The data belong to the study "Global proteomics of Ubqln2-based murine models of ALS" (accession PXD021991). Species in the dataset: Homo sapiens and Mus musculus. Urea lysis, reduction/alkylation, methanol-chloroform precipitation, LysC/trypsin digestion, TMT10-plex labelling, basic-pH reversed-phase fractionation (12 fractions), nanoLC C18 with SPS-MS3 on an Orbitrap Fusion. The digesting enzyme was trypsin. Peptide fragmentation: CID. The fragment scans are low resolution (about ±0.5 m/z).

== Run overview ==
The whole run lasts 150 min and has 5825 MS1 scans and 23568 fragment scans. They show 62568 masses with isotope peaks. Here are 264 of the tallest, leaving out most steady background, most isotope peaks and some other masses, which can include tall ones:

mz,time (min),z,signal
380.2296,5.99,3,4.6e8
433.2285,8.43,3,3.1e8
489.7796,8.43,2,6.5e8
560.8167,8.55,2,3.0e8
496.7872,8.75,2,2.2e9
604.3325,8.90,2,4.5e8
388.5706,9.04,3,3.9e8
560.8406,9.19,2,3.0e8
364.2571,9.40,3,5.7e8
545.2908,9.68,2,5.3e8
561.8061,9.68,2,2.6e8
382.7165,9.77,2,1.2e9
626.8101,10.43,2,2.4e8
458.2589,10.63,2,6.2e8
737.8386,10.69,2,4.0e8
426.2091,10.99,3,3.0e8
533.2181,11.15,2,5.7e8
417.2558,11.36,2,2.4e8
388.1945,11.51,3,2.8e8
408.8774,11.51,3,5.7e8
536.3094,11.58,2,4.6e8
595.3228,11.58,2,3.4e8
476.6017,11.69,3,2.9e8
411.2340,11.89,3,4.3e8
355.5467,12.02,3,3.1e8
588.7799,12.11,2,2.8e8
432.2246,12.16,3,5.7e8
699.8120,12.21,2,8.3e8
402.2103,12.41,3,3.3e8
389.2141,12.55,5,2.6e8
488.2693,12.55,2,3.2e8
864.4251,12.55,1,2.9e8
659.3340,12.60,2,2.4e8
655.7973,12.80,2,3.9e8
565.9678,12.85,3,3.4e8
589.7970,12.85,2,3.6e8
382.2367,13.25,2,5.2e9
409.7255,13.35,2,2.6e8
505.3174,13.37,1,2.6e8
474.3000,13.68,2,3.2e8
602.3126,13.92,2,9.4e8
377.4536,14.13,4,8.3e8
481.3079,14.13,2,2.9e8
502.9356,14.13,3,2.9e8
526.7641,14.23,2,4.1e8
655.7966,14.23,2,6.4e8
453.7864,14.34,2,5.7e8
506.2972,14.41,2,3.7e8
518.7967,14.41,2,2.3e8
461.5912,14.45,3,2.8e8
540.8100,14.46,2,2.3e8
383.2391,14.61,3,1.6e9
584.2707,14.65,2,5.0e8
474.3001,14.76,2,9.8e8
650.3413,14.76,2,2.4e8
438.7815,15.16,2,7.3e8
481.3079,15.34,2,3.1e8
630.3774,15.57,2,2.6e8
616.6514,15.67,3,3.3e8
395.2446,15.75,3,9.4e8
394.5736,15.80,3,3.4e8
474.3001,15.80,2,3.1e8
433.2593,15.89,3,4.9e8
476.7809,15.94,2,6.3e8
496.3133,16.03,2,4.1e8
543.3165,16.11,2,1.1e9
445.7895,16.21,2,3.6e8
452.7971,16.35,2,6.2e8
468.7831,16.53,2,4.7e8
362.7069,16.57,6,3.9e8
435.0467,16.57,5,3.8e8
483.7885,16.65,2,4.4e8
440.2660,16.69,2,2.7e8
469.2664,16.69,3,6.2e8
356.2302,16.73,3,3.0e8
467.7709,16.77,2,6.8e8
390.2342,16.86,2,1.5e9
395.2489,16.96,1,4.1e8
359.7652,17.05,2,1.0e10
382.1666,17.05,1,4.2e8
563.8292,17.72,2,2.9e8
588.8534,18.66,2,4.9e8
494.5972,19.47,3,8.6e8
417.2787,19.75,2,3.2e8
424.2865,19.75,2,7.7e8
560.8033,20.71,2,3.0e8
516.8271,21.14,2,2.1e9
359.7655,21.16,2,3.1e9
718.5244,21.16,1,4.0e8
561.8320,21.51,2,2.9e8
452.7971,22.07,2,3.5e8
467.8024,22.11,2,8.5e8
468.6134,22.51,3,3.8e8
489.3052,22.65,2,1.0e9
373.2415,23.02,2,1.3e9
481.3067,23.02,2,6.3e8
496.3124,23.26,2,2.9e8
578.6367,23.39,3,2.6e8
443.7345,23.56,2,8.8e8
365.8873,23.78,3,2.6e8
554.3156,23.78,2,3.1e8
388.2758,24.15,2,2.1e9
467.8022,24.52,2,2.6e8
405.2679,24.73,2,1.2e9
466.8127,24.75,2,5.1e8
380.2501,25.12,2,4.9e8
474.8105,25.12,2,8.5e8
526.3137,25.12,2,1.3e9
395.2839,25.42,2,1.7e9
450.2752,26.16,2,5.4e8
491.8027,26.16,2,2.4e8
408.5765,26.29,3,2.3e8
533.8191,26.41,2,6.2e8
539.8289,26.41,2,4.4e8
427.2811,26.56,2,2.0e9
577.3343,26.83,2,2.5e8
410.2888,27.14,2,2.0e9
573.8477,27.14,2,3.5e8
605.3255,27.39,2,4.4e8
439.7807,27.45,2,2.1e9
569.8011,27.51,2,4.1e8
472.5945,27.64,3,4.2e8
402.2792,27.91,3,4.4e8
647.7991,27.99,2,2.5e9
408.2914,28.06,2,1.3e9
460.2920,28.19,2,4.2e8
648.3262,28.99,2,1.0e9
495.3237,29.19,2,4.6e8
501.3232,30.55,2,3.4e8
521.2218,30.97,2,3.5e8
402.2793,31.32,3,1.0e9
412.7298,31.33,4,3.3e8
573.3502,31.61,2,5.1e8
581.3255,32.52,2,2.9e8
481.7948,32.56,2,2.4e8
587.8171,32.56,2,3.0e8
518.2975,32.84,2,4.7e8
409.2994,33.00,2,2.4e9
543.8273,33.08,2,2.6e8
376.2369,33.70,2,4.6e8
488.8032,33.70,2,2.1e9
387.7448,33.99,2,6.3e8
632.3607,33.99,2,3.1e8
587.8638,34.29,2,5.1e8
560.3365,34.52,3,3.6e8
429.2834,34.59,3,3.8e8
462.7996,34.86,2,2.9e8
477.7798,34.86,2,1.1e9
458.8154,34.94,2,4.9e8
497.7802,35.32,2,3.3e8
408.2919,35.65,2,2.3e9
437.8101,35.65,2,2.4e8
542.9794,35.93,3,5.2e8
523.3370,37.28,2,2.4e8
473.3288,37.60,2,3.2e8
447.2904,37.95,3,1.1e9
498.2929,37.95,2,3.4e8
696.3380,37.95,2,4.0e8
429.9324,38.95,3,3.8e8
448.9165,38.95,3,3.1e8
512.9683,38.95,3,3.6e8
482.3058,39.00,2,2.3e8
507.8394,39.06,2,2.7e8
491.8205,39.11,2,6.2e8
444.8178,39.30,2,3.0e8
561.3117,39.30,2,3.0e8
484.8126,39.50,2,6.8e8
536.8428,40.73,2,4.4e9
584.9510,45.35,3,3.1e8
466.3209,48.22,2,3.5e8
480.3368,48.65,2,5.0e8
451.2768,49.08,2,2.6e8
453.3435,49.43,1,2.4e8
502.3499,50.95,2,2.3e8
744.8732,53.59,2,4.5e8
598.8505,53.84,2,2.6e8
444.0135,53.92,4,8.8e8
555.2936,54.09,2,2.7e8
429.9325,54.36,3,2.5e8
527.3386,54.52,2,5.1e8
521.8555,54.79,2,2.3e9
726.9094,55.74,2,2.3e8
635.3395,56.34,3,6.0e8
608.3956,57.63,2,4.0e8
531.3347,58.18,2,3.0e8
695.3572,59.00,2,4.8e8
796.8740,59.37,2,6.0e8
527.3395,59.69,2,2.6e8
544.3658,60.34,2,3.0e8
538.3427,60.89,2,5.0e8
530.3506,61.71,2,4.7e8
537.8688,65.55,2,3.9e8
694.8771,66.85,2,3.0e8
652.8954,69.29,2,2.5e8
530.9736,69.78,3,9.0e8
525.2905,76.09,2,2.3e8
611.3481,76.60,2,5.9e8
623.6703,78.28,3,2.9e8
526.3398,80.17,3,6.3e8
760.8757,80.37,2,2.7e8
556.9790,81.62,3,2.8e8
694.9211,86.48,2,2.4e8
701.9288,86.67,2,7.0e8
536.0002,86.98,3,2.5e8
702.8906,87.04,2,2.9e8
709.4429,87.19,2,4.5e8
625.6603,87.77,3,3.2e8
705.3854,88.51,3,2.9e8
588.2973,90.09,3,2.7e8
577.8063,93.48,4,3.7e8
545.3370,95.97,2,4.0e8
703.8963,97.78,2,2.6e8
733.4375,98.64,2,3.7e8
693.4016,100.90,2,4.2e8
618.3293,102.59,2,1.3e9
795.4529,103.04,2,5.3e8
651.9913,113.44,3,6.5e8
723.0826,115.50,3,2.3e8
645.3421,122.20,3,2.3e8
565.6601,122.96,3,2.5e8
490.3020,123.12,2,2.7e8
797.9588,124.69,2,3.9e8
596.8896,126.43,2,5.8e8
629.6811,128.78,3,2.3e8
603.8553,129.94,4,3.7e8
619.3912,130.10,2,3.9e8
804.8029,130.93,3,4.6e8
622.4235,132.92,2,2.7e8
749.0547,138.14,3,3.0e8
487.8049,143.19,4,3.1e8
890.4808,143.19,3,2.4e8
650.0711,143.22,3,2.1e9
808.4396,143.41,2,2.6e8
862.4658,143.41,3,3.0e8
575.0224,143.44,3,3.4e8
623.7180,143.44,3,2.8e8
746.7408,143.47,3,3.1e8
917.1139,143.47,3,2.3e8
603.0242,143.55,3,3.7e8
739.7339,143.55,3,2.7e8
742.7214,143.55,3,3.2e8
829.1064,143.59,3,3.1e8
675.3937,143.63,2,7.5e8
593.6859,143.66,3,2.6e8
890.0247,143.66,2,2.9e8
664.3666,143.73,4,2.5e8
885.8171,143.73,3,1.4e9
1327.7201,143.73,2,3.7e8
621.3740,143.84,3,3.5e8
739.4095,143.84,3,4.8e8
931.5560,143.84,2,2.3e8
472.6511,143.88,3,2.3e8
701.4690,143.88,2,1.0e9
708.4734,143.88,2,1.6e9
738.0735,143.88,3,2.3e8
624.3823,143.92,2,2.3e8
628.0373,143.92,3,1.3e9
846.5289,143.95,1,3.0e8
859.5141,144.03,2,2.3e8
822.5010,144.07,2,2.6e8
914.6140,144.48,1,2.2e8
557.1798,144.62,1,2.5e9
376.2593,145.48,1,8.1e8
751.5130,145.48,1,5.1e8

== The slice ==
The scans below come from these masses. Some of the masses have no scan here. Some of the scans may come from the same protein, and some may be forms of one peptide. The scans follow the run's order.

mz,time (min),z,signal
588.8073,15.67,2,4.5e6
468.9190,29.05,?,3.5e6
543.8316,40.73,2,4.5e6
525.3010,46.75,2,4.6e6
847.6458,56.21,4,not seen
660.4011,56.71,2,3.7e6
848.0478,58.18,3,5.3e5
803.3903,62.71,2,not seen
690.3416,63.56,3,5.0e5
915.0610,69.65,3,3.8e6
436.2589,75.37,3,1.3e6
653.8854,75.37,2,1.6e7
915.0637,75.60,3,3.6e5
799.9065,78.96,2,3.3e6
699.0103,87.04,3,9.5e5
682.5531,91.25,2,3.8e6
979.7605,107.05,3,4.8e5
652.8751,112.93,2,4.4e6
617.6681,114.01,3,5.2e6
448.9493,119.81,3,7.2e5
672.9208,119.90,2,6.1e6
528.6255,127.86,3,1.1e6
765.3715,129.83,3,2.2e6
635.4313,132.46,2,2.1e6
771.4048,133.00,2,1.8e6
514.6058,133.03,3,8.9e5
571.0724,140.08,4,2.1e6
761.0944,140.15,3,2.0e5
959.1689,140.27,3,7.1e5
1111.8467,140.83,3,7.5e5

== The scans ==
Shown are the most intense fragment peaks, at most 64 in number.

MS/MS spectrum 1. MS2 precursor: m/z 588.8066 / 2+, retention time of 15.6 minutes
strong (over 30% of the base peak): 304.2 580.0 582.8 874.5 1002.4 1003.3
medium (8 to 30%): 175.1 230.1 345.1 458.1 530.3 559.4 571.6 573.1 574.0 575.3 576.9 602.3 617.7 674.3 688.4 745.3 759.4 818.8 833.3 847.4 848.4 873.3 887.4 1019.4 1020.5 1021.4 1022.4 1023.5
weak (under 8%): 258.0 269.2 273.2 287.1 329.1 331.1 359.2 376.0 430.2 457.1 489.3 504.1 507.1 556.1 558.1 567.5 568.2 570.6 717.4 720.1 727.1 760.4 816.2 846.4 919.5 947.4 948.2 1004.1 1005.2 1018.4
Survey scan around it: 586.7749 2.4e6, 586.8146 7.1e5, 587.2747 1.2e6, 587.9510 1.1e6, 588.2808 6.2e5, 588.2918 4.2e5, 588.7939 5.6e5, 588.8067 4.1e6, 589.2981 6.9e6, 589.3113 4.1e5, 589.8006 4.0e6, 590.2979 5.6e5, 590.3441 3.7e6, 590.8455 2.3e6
Candidate sequences:
* [+229.1629]-ESELAGADR [almost certain]
Annotated peaks:
175.1 → y1+
359.2 → b1+
489.3 → y5+
575.3 → b3+
580.0 → precursor-H2O++
602.3 → y6+
688.4 → b4+
759.4 → b5+
760.4 → b5+ isotope
887.4 → b7+
1002.4 → b8+
1003.3 → b8+ isotope

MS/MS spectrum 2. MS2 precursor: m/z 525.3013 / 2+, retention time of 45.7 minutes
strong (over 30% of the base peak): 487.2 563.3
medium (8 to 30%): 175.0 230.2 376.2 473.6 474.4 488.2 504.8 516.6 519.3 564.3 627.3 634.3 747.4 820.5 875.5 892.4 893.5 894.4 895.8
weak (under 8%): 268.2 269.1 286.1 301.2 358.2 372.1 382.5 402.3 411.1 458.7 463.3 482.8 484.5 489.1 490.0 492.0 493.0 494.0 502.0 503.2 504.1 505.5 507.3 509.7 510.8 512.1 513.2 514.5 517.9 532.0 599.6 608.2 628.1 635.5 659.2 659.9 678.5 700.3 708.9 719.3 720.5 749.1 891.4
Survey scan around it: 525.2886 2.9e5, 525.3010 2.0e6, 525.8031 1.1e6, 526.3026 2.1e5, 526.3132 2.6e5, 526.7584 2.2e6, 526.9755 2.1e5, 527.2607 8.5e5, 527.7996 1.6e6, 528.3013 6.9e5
Candidate sequences:
* [+229.1629]-AADFIQR [almost certain]
Annotated peaks:
175.0 → y1+
286.1 → y2-NH3+
301.2 → b1+
372.1 → b2+
487.2 → b3+
488.2 → b3+ isotope
563.3 → y4+
564.3 → y4+ isotope
634.3 → b4+
747.4 → b5+
875.5 → b6+

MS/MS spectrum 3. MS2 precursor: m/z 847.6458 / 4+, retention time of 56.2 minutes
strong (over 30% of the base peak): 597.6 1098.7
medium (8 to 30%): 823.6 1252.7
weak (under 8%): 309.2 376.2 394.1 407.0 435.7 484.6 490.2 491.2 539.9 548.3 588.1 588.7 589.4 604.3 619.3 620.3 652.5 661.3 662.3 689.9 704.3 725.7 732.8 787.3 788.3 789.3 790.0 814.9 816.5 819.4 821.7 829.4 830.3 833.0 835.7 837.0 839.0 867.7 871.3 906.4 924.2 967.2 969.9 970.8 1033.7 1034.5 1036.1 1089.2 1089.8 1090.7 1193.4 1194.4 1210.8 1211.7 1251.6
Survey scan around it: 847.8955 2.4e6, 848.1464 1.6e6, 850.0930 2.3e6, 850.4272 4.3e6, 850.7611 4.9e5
Candidate sequences: no peptide assigned

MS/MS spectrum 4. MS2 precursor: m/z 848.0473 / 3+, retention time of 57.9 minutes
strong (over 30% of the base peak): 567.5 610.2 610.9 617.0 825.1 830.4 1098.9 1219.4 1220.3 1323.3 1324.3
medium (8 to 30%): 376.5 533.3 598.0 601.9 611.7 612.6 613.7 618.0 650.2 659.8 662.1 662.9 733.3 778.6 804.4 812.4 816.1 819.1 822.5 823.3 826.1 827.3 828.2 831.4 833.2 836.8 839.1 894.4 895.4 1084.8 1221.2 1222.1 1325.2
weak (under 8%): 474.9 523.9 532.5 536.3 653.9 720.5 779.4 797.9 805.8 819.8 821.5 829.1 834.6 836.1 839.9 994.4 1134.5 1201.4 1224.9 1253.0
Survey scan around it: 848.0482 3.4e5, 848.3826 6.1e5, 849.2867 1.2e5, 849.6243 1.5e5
Candidate sequences:
* [+229.1629]-ESC[+57.0215]NTQDC[+57.0215]VPEVDENC[+57.0215]K[+229.1629] [almost certain]
Annotated peaks:
536.3 → y2+
610.2 → y8++
650.2 → y3+
659.8 → y9++
662.1 → b9++
825.1 → b12++
894.4 → y5+
895.4 → y5+ isotope
1201.4 → y8-H2O+
1219.4 → y8+
1220.3 → y8+ isotope
1323.3 → b9+
1324.3 → b9+ isotope

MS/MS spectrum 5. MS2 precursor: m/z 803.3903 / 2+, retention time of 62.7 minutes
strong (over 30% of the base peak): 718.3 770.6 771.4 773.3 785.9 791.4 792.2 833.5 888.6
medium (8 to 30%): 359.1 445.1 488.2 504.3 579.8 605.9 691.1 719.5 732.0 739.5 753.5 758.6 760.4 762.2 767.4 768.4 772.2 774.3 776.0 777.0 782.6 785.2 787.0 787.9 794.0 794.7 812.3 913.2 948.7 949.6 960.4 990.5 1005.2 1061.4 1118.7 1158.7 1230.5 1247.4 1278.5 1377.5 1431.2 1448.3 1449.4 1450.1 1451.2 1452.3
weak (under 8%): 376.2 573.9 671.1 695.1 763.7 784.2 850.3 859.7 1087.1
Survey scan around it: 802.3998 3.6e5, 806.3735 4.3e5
Candidate sequences:
* [+229.1629]-EELGDDAQAWSR [almost certain]
Annotated peaks:
359.1 → b1+
488.2 → b2+
718.3 → y6+
773.3 → b5+
774.3 → b5+ isotope
794.7 → precursor-H2O++
833.5 → y7+
888.6 → b6+
1005.2 → y9+
1118.7 → y10+
1158.7 → b9+
1230.5 → y11-NH3+
1247.4 → y11+

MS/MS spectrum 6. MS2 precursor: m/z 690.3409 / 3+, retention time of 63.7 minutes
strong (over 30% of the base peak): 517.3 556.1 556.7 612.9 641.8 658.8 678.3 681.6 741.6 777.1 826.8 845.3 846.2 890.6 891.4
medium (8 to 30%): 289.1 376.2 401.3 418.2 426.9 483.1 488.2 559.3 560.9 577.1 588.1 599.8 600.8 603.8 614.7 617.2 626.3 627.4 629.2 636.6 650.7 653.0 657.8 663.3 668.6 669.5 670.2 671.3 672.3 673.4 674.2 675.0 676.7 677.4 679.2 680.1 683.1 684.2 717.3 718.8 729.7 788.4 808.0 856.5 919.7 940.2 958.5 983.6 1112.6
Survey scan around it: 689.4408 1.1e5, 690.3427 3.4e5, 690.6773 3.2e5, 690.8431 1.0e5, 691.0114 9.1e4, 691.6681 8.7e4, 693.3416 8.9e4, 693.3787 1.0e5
Candidate sequences:
* [+229.1629]-HDEN[+0.9840]GSLQLGAEAVEGGR [highly likely]
Annotated peaks:
289.1 → y3+
418.2 → y4+
517.3 → y5+
556.7 → b8++
600.8 → y12++
603.8 → b9-H2O++
612.9 → b9++
641.8 → b10++
672.3 → y14++
717.3 → y7+
741.6 → b12++
777.1 → b13++
788.4 → y8+
826.8 → b14++
845.3 → y9+
846.2 → y9+ isotope
891.4 → b15++
919.7 → b16++
958.5 → y10+
983.6 → b7+

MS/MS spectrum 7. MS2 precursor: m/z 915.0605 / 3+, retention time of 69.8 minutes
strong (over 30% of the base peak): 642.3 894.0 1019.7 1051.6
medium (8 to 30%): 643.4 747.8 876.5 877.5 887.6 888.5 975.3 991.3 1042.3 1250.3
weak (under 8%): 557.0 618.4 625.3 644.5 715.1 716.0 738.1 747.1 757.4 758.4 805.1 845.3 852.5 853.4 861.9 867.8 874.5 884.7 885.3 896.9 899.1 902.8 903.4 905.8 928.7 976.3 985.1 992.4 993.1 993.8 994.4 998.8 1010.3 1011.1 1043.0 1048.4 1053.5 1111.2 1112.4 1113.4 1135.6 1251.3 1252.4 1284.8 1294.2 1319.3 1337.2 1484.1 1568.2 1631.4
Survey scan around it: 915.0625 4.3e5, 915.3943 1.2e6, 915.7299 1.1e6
Candidate sequences:
* [+229.1629]-ASETEEN[+0.9840]GSDSFM[+15.9949]HSMDPQLER [more likely than not]
Annotated peaks:
642.3 → y5+
643.4 → y5+ isotope
757.4 → y6+
758.4 → y6+ isotope
805.1 → y13++
867.8 → y15-H2O++
884.7 → b14++
975.3 → y8+
976.3 → y8+ isotope
991.3 → b7+
992.4 → b7+ isotope
1042.3 → b17-H2O++
1048.4 → b8+
1051.6 → b17++
1112.4 → y9+
1113.4 → y9+ isotope
1250.3 → b10+
1251.3 → b10+ isotope
1631.4 → b13+

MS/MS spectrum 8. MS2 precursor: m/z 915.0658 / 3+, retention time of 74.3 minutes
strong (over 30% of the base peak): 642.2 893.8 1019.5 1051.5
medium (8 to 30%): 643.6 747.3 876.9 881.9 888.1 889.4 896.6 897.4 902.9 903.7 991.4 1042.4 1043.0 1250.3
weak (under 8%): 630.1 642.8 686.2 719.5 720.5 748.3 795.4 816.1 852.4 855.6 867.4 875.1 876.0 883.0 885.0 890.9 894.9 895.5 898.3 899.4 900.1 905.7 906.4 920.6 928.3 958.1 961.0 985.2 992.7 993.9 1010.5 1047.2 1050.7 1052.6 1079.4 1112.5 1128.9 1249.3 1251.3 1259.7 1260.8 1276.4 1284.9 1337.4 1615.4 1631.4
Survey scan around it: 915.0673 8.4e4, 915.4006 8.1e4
Candidate sequences:
* [+229.1629]-ASETEEN[+0.9840]GSDSFM[+15.9949]HSMDPQLER [highly likely]
Annotated peaks:
642.2 → y5+
747.3 → b5+ or y12++
876.9 → y15++
888.1 → y7+
928.3 → b15++
991.4 → b7+
1042.4 → b17-H2O++
1051.5 → b17++
1112.5 → y9+
1250.3 → b10+
1251.3 → b10+ isotope
1284.9 → b21++
1337.4 → b11+

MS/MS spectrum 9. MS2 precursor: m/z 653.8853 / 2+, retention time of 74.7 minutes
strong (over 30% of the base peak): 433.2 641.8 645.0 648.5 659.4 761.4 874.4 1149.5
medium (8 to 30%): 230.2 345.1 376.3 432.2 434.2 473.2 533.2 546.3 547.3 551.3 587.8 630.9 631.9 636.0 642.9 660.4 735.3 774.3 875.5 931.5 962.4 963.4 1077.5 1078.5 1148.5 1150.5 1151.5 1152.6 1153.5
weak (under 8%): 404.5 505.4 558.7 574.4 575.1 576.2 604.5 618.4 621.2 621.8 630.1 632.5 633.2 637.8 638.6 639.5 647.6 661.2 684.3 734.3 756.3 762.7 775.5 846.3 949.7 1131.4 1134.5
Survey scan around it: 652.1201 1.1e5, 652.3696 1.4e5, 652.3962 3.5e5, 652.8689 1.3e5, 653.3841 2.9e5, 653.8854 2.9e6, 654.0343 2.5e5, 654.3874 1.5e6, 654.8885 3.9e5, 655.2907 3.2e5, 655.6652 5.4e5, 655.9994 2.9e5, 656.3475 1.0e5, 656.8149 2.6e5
Candidate sequences:
* [+229.1629]-DSTDLLGK[+229.1629] [almost certain]
Annotated peaks:
345.1 → b1+
376.3 → y1+
432.2 → b2+
433.2 → y2+
434.2 → y2+ isotope
533.2 → b3+
546.3 → y3+
547.3 → y3+ isotope
645.0 → precursor-H2O++
648.5 → b4+
659.4 → y4+
660.4 → y4+ isotope
756.3 → y5-H2O+
761.4 → b5+
774.3 → y5+
775.5 → y5+ isotope
874.4 → b6+
931.5 → b7+
962.4 → y7+
963.4 → y7+ isotope

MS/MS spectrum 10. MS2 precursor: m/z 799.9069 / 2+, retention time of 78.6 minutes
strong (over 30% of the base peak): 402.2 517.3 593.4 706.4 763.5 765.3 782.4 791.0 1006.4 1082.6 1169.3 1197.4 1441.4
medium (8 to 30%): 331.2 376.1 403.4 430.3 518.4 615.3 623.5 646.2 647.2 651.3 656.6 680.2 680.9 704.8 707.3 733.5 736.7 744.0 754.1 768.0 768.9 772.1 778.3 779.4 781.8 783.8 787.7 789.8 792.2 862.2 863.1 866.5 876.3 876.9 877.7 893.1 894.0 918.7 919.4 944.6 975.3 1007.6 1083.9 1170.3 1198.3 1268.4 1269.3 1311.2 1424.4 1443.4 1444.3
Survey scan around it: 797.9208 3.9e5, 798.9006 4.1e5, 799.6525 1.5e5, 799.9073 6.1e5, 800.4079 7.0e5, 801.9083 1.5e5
Candidate sequences:
* [+229.1629]-TVYLC[+57.0215]TDDNLR [almost certain]
Annotated peaks:
331.2 → b1+
402.2 → y3+ or a2+
430.3 → b2+
517.3 → y4+
518.4 → y4+ isotope
593.4 → b3+
615.3 → y5-NH3+
706.4 → b4+
707.3 → b4+ isotope
733.5 → y6+
791.0 → precursor-H2O++
866.5 → b5+
876.3 → y7-NH3+
893.1 → y7+
1006.4 → y8+
1007.6 → y8+ isotope
1082.6 → b7+
1169.3 → y9+
1170.3 → y9+ isotope
1197.4 → b8+
1198.3 → b8+ isotope
1268.4 → y10+
1269.3 → y10+ isotope

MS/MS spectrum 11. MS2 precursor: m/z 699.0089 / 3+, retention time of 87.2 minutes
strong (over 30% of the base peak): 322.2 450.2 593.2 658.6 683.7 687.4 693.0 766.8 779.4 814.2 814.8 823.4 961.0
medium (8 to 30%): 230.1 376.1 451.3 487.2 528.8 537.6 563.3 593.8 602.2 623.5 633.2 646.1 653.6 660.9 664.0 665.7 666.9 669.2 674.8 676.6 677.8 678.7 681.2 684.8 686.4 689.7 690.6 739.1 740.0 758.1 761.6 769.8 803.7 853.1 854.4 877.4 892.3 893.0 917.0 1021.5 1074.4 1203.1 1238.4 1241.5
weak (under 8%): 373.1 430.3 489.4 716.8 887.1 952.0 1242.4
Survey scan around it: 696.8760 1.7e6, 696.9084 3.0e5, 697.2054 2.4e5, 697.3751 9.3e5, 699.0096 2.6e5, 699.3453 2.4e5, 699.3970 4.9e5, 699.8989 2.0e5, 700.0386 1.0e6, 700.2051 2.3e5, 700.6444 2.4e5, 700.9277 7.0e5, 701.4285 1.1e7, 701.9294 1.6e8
Candidate sequences:
* [+229.1629]-NQGEEEGTEIDTLQFR [almost certain]
Annotated peaks:
322.2 → y2+
450.2 → y3+
451.3 → y3+ isotope
528.8 → b8-H2O++
537.6 → b8++
563.3 → y4+
593.2 → b9-H2O++
602.2 → b9++
658.6 → b10++
693.0 → precursor-H2O+++
716.8 → b11++
766.8 → b12++
779.4 → y6+
823.4 → b13++
952.0 → b15-H2O++
961.0 → b15++
1021.5 → y8+
1074.4 → b8+

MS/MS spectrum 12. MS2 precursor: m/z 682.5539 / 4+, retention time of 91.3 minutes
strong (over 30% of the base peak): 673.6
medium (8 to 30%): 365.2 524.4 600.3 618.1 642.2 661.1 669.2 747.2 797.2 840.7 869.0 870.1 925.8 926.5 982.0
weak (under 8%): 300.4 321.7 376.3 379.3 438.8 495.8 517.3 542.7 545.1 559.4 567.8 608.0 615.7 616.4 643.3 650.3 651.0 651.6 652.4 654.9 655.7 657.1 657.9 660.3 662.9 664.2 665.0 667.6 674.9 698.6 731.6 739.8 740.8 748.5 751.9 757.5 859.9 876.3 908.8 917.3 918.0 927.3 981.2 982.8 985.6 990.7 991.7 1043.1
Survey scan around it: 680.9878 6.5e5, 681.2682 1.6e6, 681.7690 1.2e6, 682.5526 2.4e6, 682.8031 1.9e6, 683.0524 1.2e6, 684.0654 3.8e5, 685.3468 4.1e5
Candidate sequences:
* [+229.1629]-ASETEENGSDSFMHSMDPQLER at M+1 [almost certain]
Annotated peaks:
517.3 → b3+
524.4 → b8++
600.3 → b4-H2O+
618.1 → b4+
642.2 → y5+
669.2 → b11++
747.2 → b5+
797.2 → y13++
840.7 → y14++
869.0 → y15++
925.8 → y16++

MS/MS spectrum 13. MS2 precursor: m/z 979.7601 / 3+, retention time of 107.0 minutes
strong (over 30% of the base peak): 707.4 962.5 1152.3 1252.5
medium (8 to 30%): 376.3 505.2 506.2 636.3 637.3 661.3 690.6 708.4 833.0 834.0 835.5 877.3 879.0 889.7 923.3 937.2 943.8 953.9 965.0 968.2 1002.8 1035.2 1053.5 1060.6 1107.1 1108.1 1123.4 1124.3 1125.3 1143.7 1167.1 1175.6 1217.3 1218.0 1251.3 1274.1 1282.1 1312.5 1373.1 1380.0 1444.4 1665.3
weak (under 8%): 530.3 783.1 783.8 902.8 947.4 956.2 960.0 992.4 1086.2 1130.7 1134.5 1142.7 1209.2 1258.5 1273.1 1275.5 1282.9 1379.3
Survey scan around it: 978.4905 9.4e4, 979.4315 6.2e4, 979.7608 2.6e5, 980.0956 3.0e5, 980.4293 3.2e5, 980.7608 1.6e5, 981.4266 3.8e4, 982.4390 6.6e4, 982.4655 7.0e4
Candidate sequences:
* [+229.1629]-M[+15.9949]ASPGSGFWSFGSEDGSGDSENPGTAR at M+2 [about even]
* [+229.1629]-ESSSSSSEEEEGEDEASESETEK[+229.1629] at M+1 [less likely]
Annotated peaks (first sequence):
661.3 → a5+
833.0 → y17-H2O++
923.3 → b16++
962.5 → b8-H2O+
1143.7 → y23-H2O++
1152.3 → y23++
1209.2 → b22-H2O++
1218.0 → b22++

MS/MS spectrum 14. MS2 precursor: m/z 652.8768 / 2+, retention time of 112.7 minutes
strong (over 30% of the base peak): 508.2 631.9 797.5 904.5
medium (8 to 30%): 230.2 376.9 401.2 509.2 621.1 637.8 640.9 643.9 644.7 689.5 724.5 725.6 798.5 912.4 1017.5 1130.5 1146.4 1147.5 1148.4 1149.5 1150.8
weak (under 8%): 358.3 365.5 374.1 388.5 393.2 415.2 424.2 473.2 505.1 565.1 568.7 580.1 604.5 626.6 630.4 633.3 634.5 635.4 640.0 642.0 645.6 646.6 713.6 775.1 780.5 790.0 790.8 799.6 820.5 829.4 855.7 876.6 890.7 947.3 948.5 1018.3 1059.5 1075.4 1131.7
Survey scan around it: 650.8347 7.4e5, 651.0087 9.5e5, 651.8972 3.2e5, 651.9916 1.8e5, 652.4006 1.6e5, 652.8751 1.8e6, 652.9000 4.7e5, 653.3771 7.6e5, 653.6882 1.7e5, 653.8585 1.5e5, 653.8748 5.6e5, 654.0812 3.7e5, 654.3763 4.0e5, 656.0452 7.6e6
Candidate sequences:
* [+229.1629]-YDGPIEILR [almost certain]
Annotated peaks:
393.2 → b1+
401.2 → y3+
508.2 → b2+
509.2 → b2+ isotope
643.9 → precursor-H2O++
780.5 → y7-NH3+
797.5 → y7+
798.5 → y7+ isotope
904.5 → b6+
912.4 → y8+
1017.5 → b7+
1018.3 → b7+ isotope
1130.5 → b8+

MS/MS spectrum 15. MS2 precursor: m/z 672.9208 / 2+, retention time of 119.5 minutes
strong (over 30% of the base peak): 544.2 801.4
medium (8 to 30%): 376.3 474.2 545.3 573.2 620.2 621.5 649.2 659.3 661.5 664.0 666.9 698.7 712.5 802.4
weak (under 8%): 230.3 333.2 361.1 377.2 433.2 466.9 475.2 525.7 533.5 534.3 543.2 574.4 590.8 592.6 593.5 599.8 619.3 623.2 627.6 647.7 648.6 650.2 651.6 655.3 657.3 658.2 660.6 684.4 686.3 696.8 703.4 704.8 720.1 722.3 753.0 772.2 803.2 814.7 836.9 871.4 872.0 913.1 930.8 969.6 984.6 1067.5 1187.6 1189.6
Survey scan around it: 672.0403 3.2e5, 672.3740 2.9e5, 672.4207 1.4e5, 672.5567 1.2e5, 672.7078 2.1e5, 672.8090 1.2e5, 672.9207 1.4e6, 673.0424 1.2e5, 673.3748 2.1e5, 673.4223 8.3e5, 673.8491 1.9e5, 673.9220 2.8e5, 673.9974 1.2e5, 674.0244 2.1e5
Candidate sequences:
* [+229.1629]-MLVIDPAK[+229.1629] [almost certain]
Annotated peaks:
333.2 → a1+
361.1 → b1+
376.3 → y1+
377.2 → y1+ isotope
474.2 → b2+
475.2 → b2+ isotope
544.2 → y3+
573.2 → b3+
574.4 → b3+ isotope
659.3 → y4+
664.0 → precursor-H2O++
686.3 → b4+
772.2 → y5+
801.4 → b5+
802.4 → b5+ isotope
871.4 → y6+
969.6 → b7+
984.6 → y7+

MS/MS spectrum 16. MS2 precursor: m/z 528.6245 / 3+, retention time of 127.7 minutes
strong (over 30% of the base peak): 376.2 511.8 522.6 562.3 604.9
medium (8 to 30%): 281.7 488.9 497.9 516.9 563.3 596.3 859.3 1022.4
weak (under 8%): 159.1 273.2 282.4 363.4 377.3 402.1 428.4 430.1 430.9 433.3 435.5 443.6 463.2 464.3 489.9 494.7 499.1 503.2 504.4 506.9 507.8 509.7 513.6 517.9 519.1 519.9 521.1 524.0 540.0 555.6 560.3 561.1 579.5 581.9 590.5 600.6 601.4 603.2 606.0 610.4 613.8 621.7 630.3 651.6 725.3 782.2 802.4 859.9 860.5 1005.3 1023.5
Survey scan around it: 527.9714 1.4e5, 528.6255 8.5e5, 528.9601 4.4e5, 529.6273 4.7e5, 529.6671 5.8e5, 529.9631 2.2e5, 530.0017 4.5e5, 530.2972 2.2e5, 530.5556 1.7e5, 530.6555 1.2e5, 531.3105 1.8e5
Candidate sequences:
* [+229.1629]-PVDFNGYWK[+229.1629] [highly likely]
Annotated peaks:
159.1 → immonium W
281.7 → y2++
363.4 → y3++
376.2 → y1+
377.3 → y1+ isotope
430.1 → b6++
511.8 → b7++
562.3 → y2+
563.3 → y2+ isotope
604.9 → b8++
802.4 → b5+
859.3 → b6+
1022.4 → b7+
1023.5 → b7+ isotope

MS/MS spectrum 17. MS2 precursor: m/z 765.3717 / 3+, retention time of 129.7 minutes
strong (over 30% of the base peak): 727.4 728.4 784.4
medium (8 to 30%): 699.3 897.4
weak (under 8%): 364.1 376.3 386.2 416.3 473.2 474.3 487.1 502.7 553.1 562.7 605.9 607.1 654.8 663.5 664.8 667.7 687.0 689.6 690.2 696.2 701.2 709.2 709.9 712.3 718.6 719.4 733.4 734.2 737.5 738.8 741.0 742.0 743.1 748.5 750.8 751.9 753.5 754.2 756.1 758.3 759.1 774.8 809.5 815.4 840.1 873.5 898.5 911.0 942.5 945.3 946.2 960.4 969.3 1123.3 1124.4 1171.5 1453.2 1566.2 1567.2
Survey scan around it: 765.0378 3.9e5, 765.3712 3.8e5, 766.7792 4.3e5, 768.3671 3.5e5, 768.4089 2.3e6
Candidate sequences: no reliable match

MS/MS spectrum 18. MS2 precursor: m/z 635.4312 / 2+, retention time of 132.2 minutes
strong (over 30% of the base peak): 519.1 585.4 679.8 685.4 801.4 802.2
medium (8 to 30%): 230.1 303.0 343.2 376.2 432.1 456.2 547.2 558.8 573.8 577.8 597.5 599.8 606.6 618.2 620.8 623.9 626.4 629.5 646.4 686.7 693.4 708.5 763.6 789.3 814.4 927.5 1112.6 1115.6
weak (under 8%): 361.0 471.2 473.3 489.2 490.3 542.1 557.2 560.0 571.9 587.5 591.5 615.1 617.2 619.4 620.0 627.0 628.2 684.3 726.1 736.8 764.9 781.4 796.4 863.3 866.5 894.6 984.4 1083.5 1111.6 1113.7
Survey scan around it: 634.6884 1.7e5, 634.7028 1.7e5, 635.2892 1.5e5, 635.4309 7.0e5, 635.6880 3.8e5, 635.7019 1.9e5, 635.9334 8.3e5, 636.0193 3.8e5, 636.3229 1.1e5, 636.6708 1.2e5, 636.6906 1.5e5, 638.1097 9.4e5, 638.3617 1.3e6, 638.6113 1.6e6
Candidate sequences:
* [+229.1629]-LLEPVLK[+229.1629] [more likely than not]
* [+229.1629]-IIEPVIK[+229.1629] [less likely]
* [+229.1629]-ILEPVIK[+229.1629] [less likely]
Annotated peaks (first sequence):
343.2 → b1+
376.2 → y1+
456.2 → b2+
471.2 → y2-H2O+
489.2 → y2+
585.4 → b3+
626.4 → precursor-H2O++
685.4 → y4+
781.4 → b5+
796.4 → y5-H2O+
814.4 → y5+
894.6 → b6+
927.5 → y6+

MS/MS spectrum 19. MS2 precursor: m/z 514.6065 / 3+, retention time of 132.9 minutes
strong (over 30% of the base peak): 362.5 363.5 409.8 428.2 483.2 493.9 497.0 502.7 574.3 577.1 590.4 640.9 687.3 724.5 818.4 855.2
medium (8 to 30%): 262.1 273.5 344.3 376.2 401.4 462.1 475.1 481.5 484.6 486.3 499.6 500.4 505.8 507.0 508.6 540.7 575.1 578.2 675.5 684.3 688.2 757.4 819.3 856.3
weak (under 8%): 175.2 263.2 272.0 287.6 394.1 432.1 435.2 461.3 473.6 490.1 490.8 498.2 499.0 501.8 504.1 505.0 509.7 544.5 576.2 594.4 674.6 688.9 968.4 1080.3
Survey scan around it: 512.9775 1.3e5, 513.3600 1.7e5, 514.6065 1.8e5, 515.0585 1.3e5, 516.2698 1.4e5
Candidate sequences:
* [+229.1629]-C[+57.0215]AIIMFDVTSR [almost certain]
Annotated peaks:
175.2 → y1+
262.1 → y2+
344.3 → b4++
362.5 → y6++
409.8 → b5++
428.2 → y7++
461.3 → b2+
462.1 → y4+
483.2 → b6++
484.6 → y8++
508.6 → precursor-H2O+++
540.7 → b7++
574.3 → b3+
575.1 → b3+ isotope
577.1 → y5+ or y10++
590.4 → b8++
640.9 → b9++
675.5 → b10-H2O++
684.3 → b10++
687.3 → b4+
688.2 → b4+ isotope
724.5 → y6+
818.4 → b5+
819.3 → b5+ isotope
855.2 → y7+
856.3 → y7+ isotope
968.4 → y8+
1080.3 → b7+

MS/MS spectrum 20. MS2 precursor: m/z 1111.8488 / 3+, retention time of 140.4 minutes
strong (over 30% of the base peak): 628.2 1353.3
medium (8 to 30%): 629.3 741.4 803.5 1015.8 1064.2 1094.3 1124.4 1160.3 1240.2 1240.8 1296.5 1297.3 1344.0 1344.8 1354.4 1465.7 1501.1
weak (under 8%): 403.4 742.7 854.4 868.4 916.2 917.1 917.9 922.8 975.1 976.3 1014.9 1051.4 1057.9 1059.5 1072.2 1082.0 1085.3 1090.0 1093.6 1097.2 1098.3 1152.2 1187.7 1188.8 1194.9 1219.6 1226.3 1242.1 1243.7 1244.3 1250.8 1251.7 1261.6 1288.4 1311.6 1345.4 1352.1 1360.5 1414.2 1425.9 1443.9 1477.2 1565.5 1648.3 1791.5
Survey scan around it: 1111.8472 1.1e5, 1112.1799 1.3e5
Candidate sequences:
* [+229.1629]-SDELQQQQGEEDGAGMEDAAC[+57.0215]LLPGADLR at M+1 [highly likely]
Annotated peaks:
628.2 → y6+
629.3 → y6+ isotope
741.4 → y7+
854.4 → y8+
1124.4 → b19++
1160.3 → b20++
1240.2 → b21++
1243.7 → b9+
1296.5 → b22++
1344.0 → b23-H2O++
1353.3 → b23++
1465.7 → b26++

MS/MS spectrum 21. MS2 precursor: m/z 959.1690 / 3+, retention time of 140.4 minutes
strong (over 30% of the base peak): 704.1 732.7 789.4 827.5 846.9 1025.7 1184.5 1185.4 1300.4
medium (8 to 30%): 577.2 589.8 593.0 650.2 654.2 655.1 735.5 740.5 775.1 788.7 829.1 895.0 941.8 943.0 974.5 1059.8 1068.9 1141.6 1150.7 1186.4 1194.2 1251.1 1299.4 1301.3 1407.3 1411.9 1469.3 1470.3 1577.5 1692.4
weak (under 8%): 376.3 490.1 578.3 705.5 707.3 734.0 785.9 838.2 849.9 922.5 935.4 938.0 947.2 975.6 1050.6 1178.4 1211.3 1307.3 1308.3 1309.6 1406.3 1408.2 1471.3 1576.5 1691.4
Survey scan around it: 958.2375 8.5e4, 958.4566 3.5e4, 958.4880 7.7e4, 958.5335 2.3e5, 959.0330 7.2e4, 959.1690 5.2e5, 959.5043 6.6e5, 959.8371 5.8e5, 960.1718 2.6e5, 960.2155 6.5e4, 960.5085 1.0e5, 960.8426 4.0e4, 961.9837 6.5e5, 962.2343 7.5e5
Candidate sequences:
* [+229.1629]-HPLQSEEQEVGIDPLFSYSNK[+229.1629] [almost certain]
Annotated peaks:
376.3 → y1+
490.1 → y2+
577.2 → y3+ or b3+
589.8 → b8++
593.0 → y8++
650.2 → y9++
654.2 → b9++
704.1 → b10++
705.5 → b4+
707.3 → y10++
732.7 → b11++
735.5 → y11++
740.5 → y4+
788.7 → b12++
827.5 → y5+
846.9 → b13++
849.9 → y13++
895.0 → b14++
974.5 → y6+
975.6 → y6+ isotope
1050.6 → b7+
1059.8 → b17-H2O++ or b17-NH3++
1068.9 → b17++
1178.4 → b8+
1184.5 → y8+
1251.1 → b20++
1299.4 → y9+
1307.3 → b9+

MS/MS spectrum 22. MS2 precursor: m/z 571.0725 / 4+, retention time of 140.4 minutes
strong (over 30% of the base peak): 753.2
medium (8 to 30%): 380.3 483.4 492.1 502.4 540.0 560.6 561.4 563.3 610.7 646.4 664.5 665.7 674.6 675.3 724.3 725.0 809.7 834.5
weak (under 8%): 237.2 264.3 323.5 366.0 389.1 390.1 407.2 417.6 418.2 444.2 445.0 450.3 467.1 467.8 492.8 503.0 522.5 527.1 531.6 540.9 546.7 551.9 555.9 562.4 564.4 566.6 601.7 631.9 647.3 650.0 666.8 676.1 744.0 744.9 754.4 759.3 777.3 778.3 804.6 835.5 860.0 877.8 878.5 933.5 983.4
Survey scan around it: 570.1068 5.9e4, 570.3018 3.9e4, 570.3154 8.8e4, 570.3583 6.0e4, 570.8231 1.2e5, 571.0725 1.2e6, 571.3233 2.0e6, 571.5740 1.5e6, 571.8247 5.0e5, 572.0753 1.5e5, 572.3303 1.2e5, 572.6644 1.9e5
Candidate sequences:
* [+229.1629]-YVATLGVEVHPLVFHTNR [almost certain]
Annotated peaks:
390.1 → y3+
483.4 → y12+++ or y8-H2O++
492.1 → b2+ or y8++
502.4 → y13+++
540.0 → y14+++
560.6 → y9++
563.3 → b3+
564.4 → b3+ isotope
610.7 → y10++
646.4 → b4-H2O+
647.3 → b4-H2O+ isotope
650.0 → b10++
664.5 → b4+
675.3 → y11++
724.3 → y12++
753.2 → y13++
804.6 → b13++
809.7 → y14++
834.5 → b6+
835.5 → b6+ isotope
860.0 → y15++
933.5 → b7+
983.4 → y8+

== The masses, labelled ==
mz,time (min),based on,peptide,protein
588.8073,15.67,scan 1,[+229.1629]-ESELAGADR,Pdyn
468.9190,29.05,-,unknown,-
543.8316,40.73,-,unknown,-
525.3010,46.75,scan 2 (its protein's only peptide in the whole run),[+229.1629]-AADFIQR,Grin2a (rests on one peptide)
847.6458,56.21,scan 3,unknown,-
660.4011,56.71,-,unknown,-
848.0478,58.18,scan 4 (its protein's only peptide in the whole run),[+229.1629]-ESC[+57.0215]NTQDC[+57.0215]VPEVDENC[+57.0215]K[+229.1629],Thsd4 (rests on one peptide)
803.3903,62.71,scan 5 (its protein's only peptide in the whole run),[+229.1629]-EELGDDAQAWSR,TRO (rests on one peptide)
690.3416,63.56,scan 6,[+229.1629]-HDEN[+0.9840]GSLQLGAEAVEGGR,Pja2
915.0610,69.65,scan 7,[+229.1629]-ASETEEN[+0.9840]GSDSFM[+15.9949]HSMDPQLER (uncertain),"Dnm1, if the peptide is right"
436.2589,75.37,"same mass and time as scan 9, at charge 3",[+229.1629]-DSTDLLGK[+229.1629],Camk4
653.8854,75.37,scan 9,[+229.1629]-DSTDLLGK[+229.1629],Camk4
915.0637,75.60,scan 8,[+229.1629]-ASETEEN[+0.9840]GSDSFM[+15.9949]HSMDPQLER,Dnm1
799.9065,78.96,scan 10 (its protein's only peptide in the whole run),[+229.1629]-TVYLC[+57.0215]TDDNLR,Adgrb3 (rests on one peptide)
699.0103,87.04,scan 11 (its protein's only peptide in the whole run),[+229.1629]-NQGEEEGTEIDTLQFR,Polr1c (rests on one peptide)
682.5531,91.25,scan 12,[+229.1629]-ASETEENGSDSFMHSMDPQLER at M+1,Dnm1
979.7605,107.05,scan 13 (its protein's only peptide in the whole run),[+229.1629]-M[+15.9949]ASPGSGFWSFGSEDGSGDSENPGTAR at M+2 (only a guess),"GAD2, if the peptide is right (rests on one peptide)"
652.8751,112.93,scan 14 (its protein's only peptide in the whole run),[+229.1629]-YDGPIEILR,Gabra4 (rests on one peptide)
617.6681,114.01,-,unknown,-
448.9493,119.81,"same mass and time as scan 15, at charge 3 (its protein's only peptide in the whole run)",[+229.1629]-MLVIDPAK[+229.1629],MAPK10 (rests on one peptide)
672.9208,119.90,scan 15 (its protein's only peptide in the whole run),[+229.1629]-MLVIDPAK[+229.1629],MAPK10 (rests on one peptide)
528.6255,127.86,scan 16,[+229.1629]-PVDFNGYWK[+229.1629],Rbp1
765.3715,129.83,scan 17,unknown,-
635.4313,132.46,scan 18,[+229.1629]-LLEPVLK[+229.1629] (I or L uncertain),Pdyn (or a close relative)
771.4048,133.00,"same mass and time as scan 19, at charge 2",[+229.1629]-C[+57.0215]AIIMFDVTSR,Ran (or a close relative)
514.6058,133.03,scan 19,[+229.1629]-C[+57.0215]AIIMFDVTSR,Ran (or a close relative)
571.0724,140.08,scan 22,[+229.1629]-YVATLGVEVHPLVFHTNR,Ran
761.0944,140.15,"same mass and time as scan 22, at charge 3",[+229.1629]-YVATLGVEVHPLVFHTNR,Ran
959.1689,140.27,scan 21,[+229.1629]-HPLQSEEQEVGIDPLFSYSNK[+229.1629],Tbc1d5
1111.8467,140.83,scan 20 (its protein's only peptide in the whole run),[+229.1629]-SDELQQQQGEEDGAGMEDAAC[+57.0215]LLPGADLR at M+1,Tmcc2 (rests on one peptide)

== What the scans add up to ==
- Scans 1 and 18: 2 peptides of Proenkephalin-B (Pdyn, O35417). These scans cover residues 99-105 and 133-141 of its 248 residues. 1 of the peptides could also come from a close relative.
- Scans 19 and 22: 2 peptides of GTP-binding nuclear protein Ran (Ran, P62827). These scans cover residues 39-56 and 85-95 of its 216 residues. 1 of the peptides could also come from a close relative.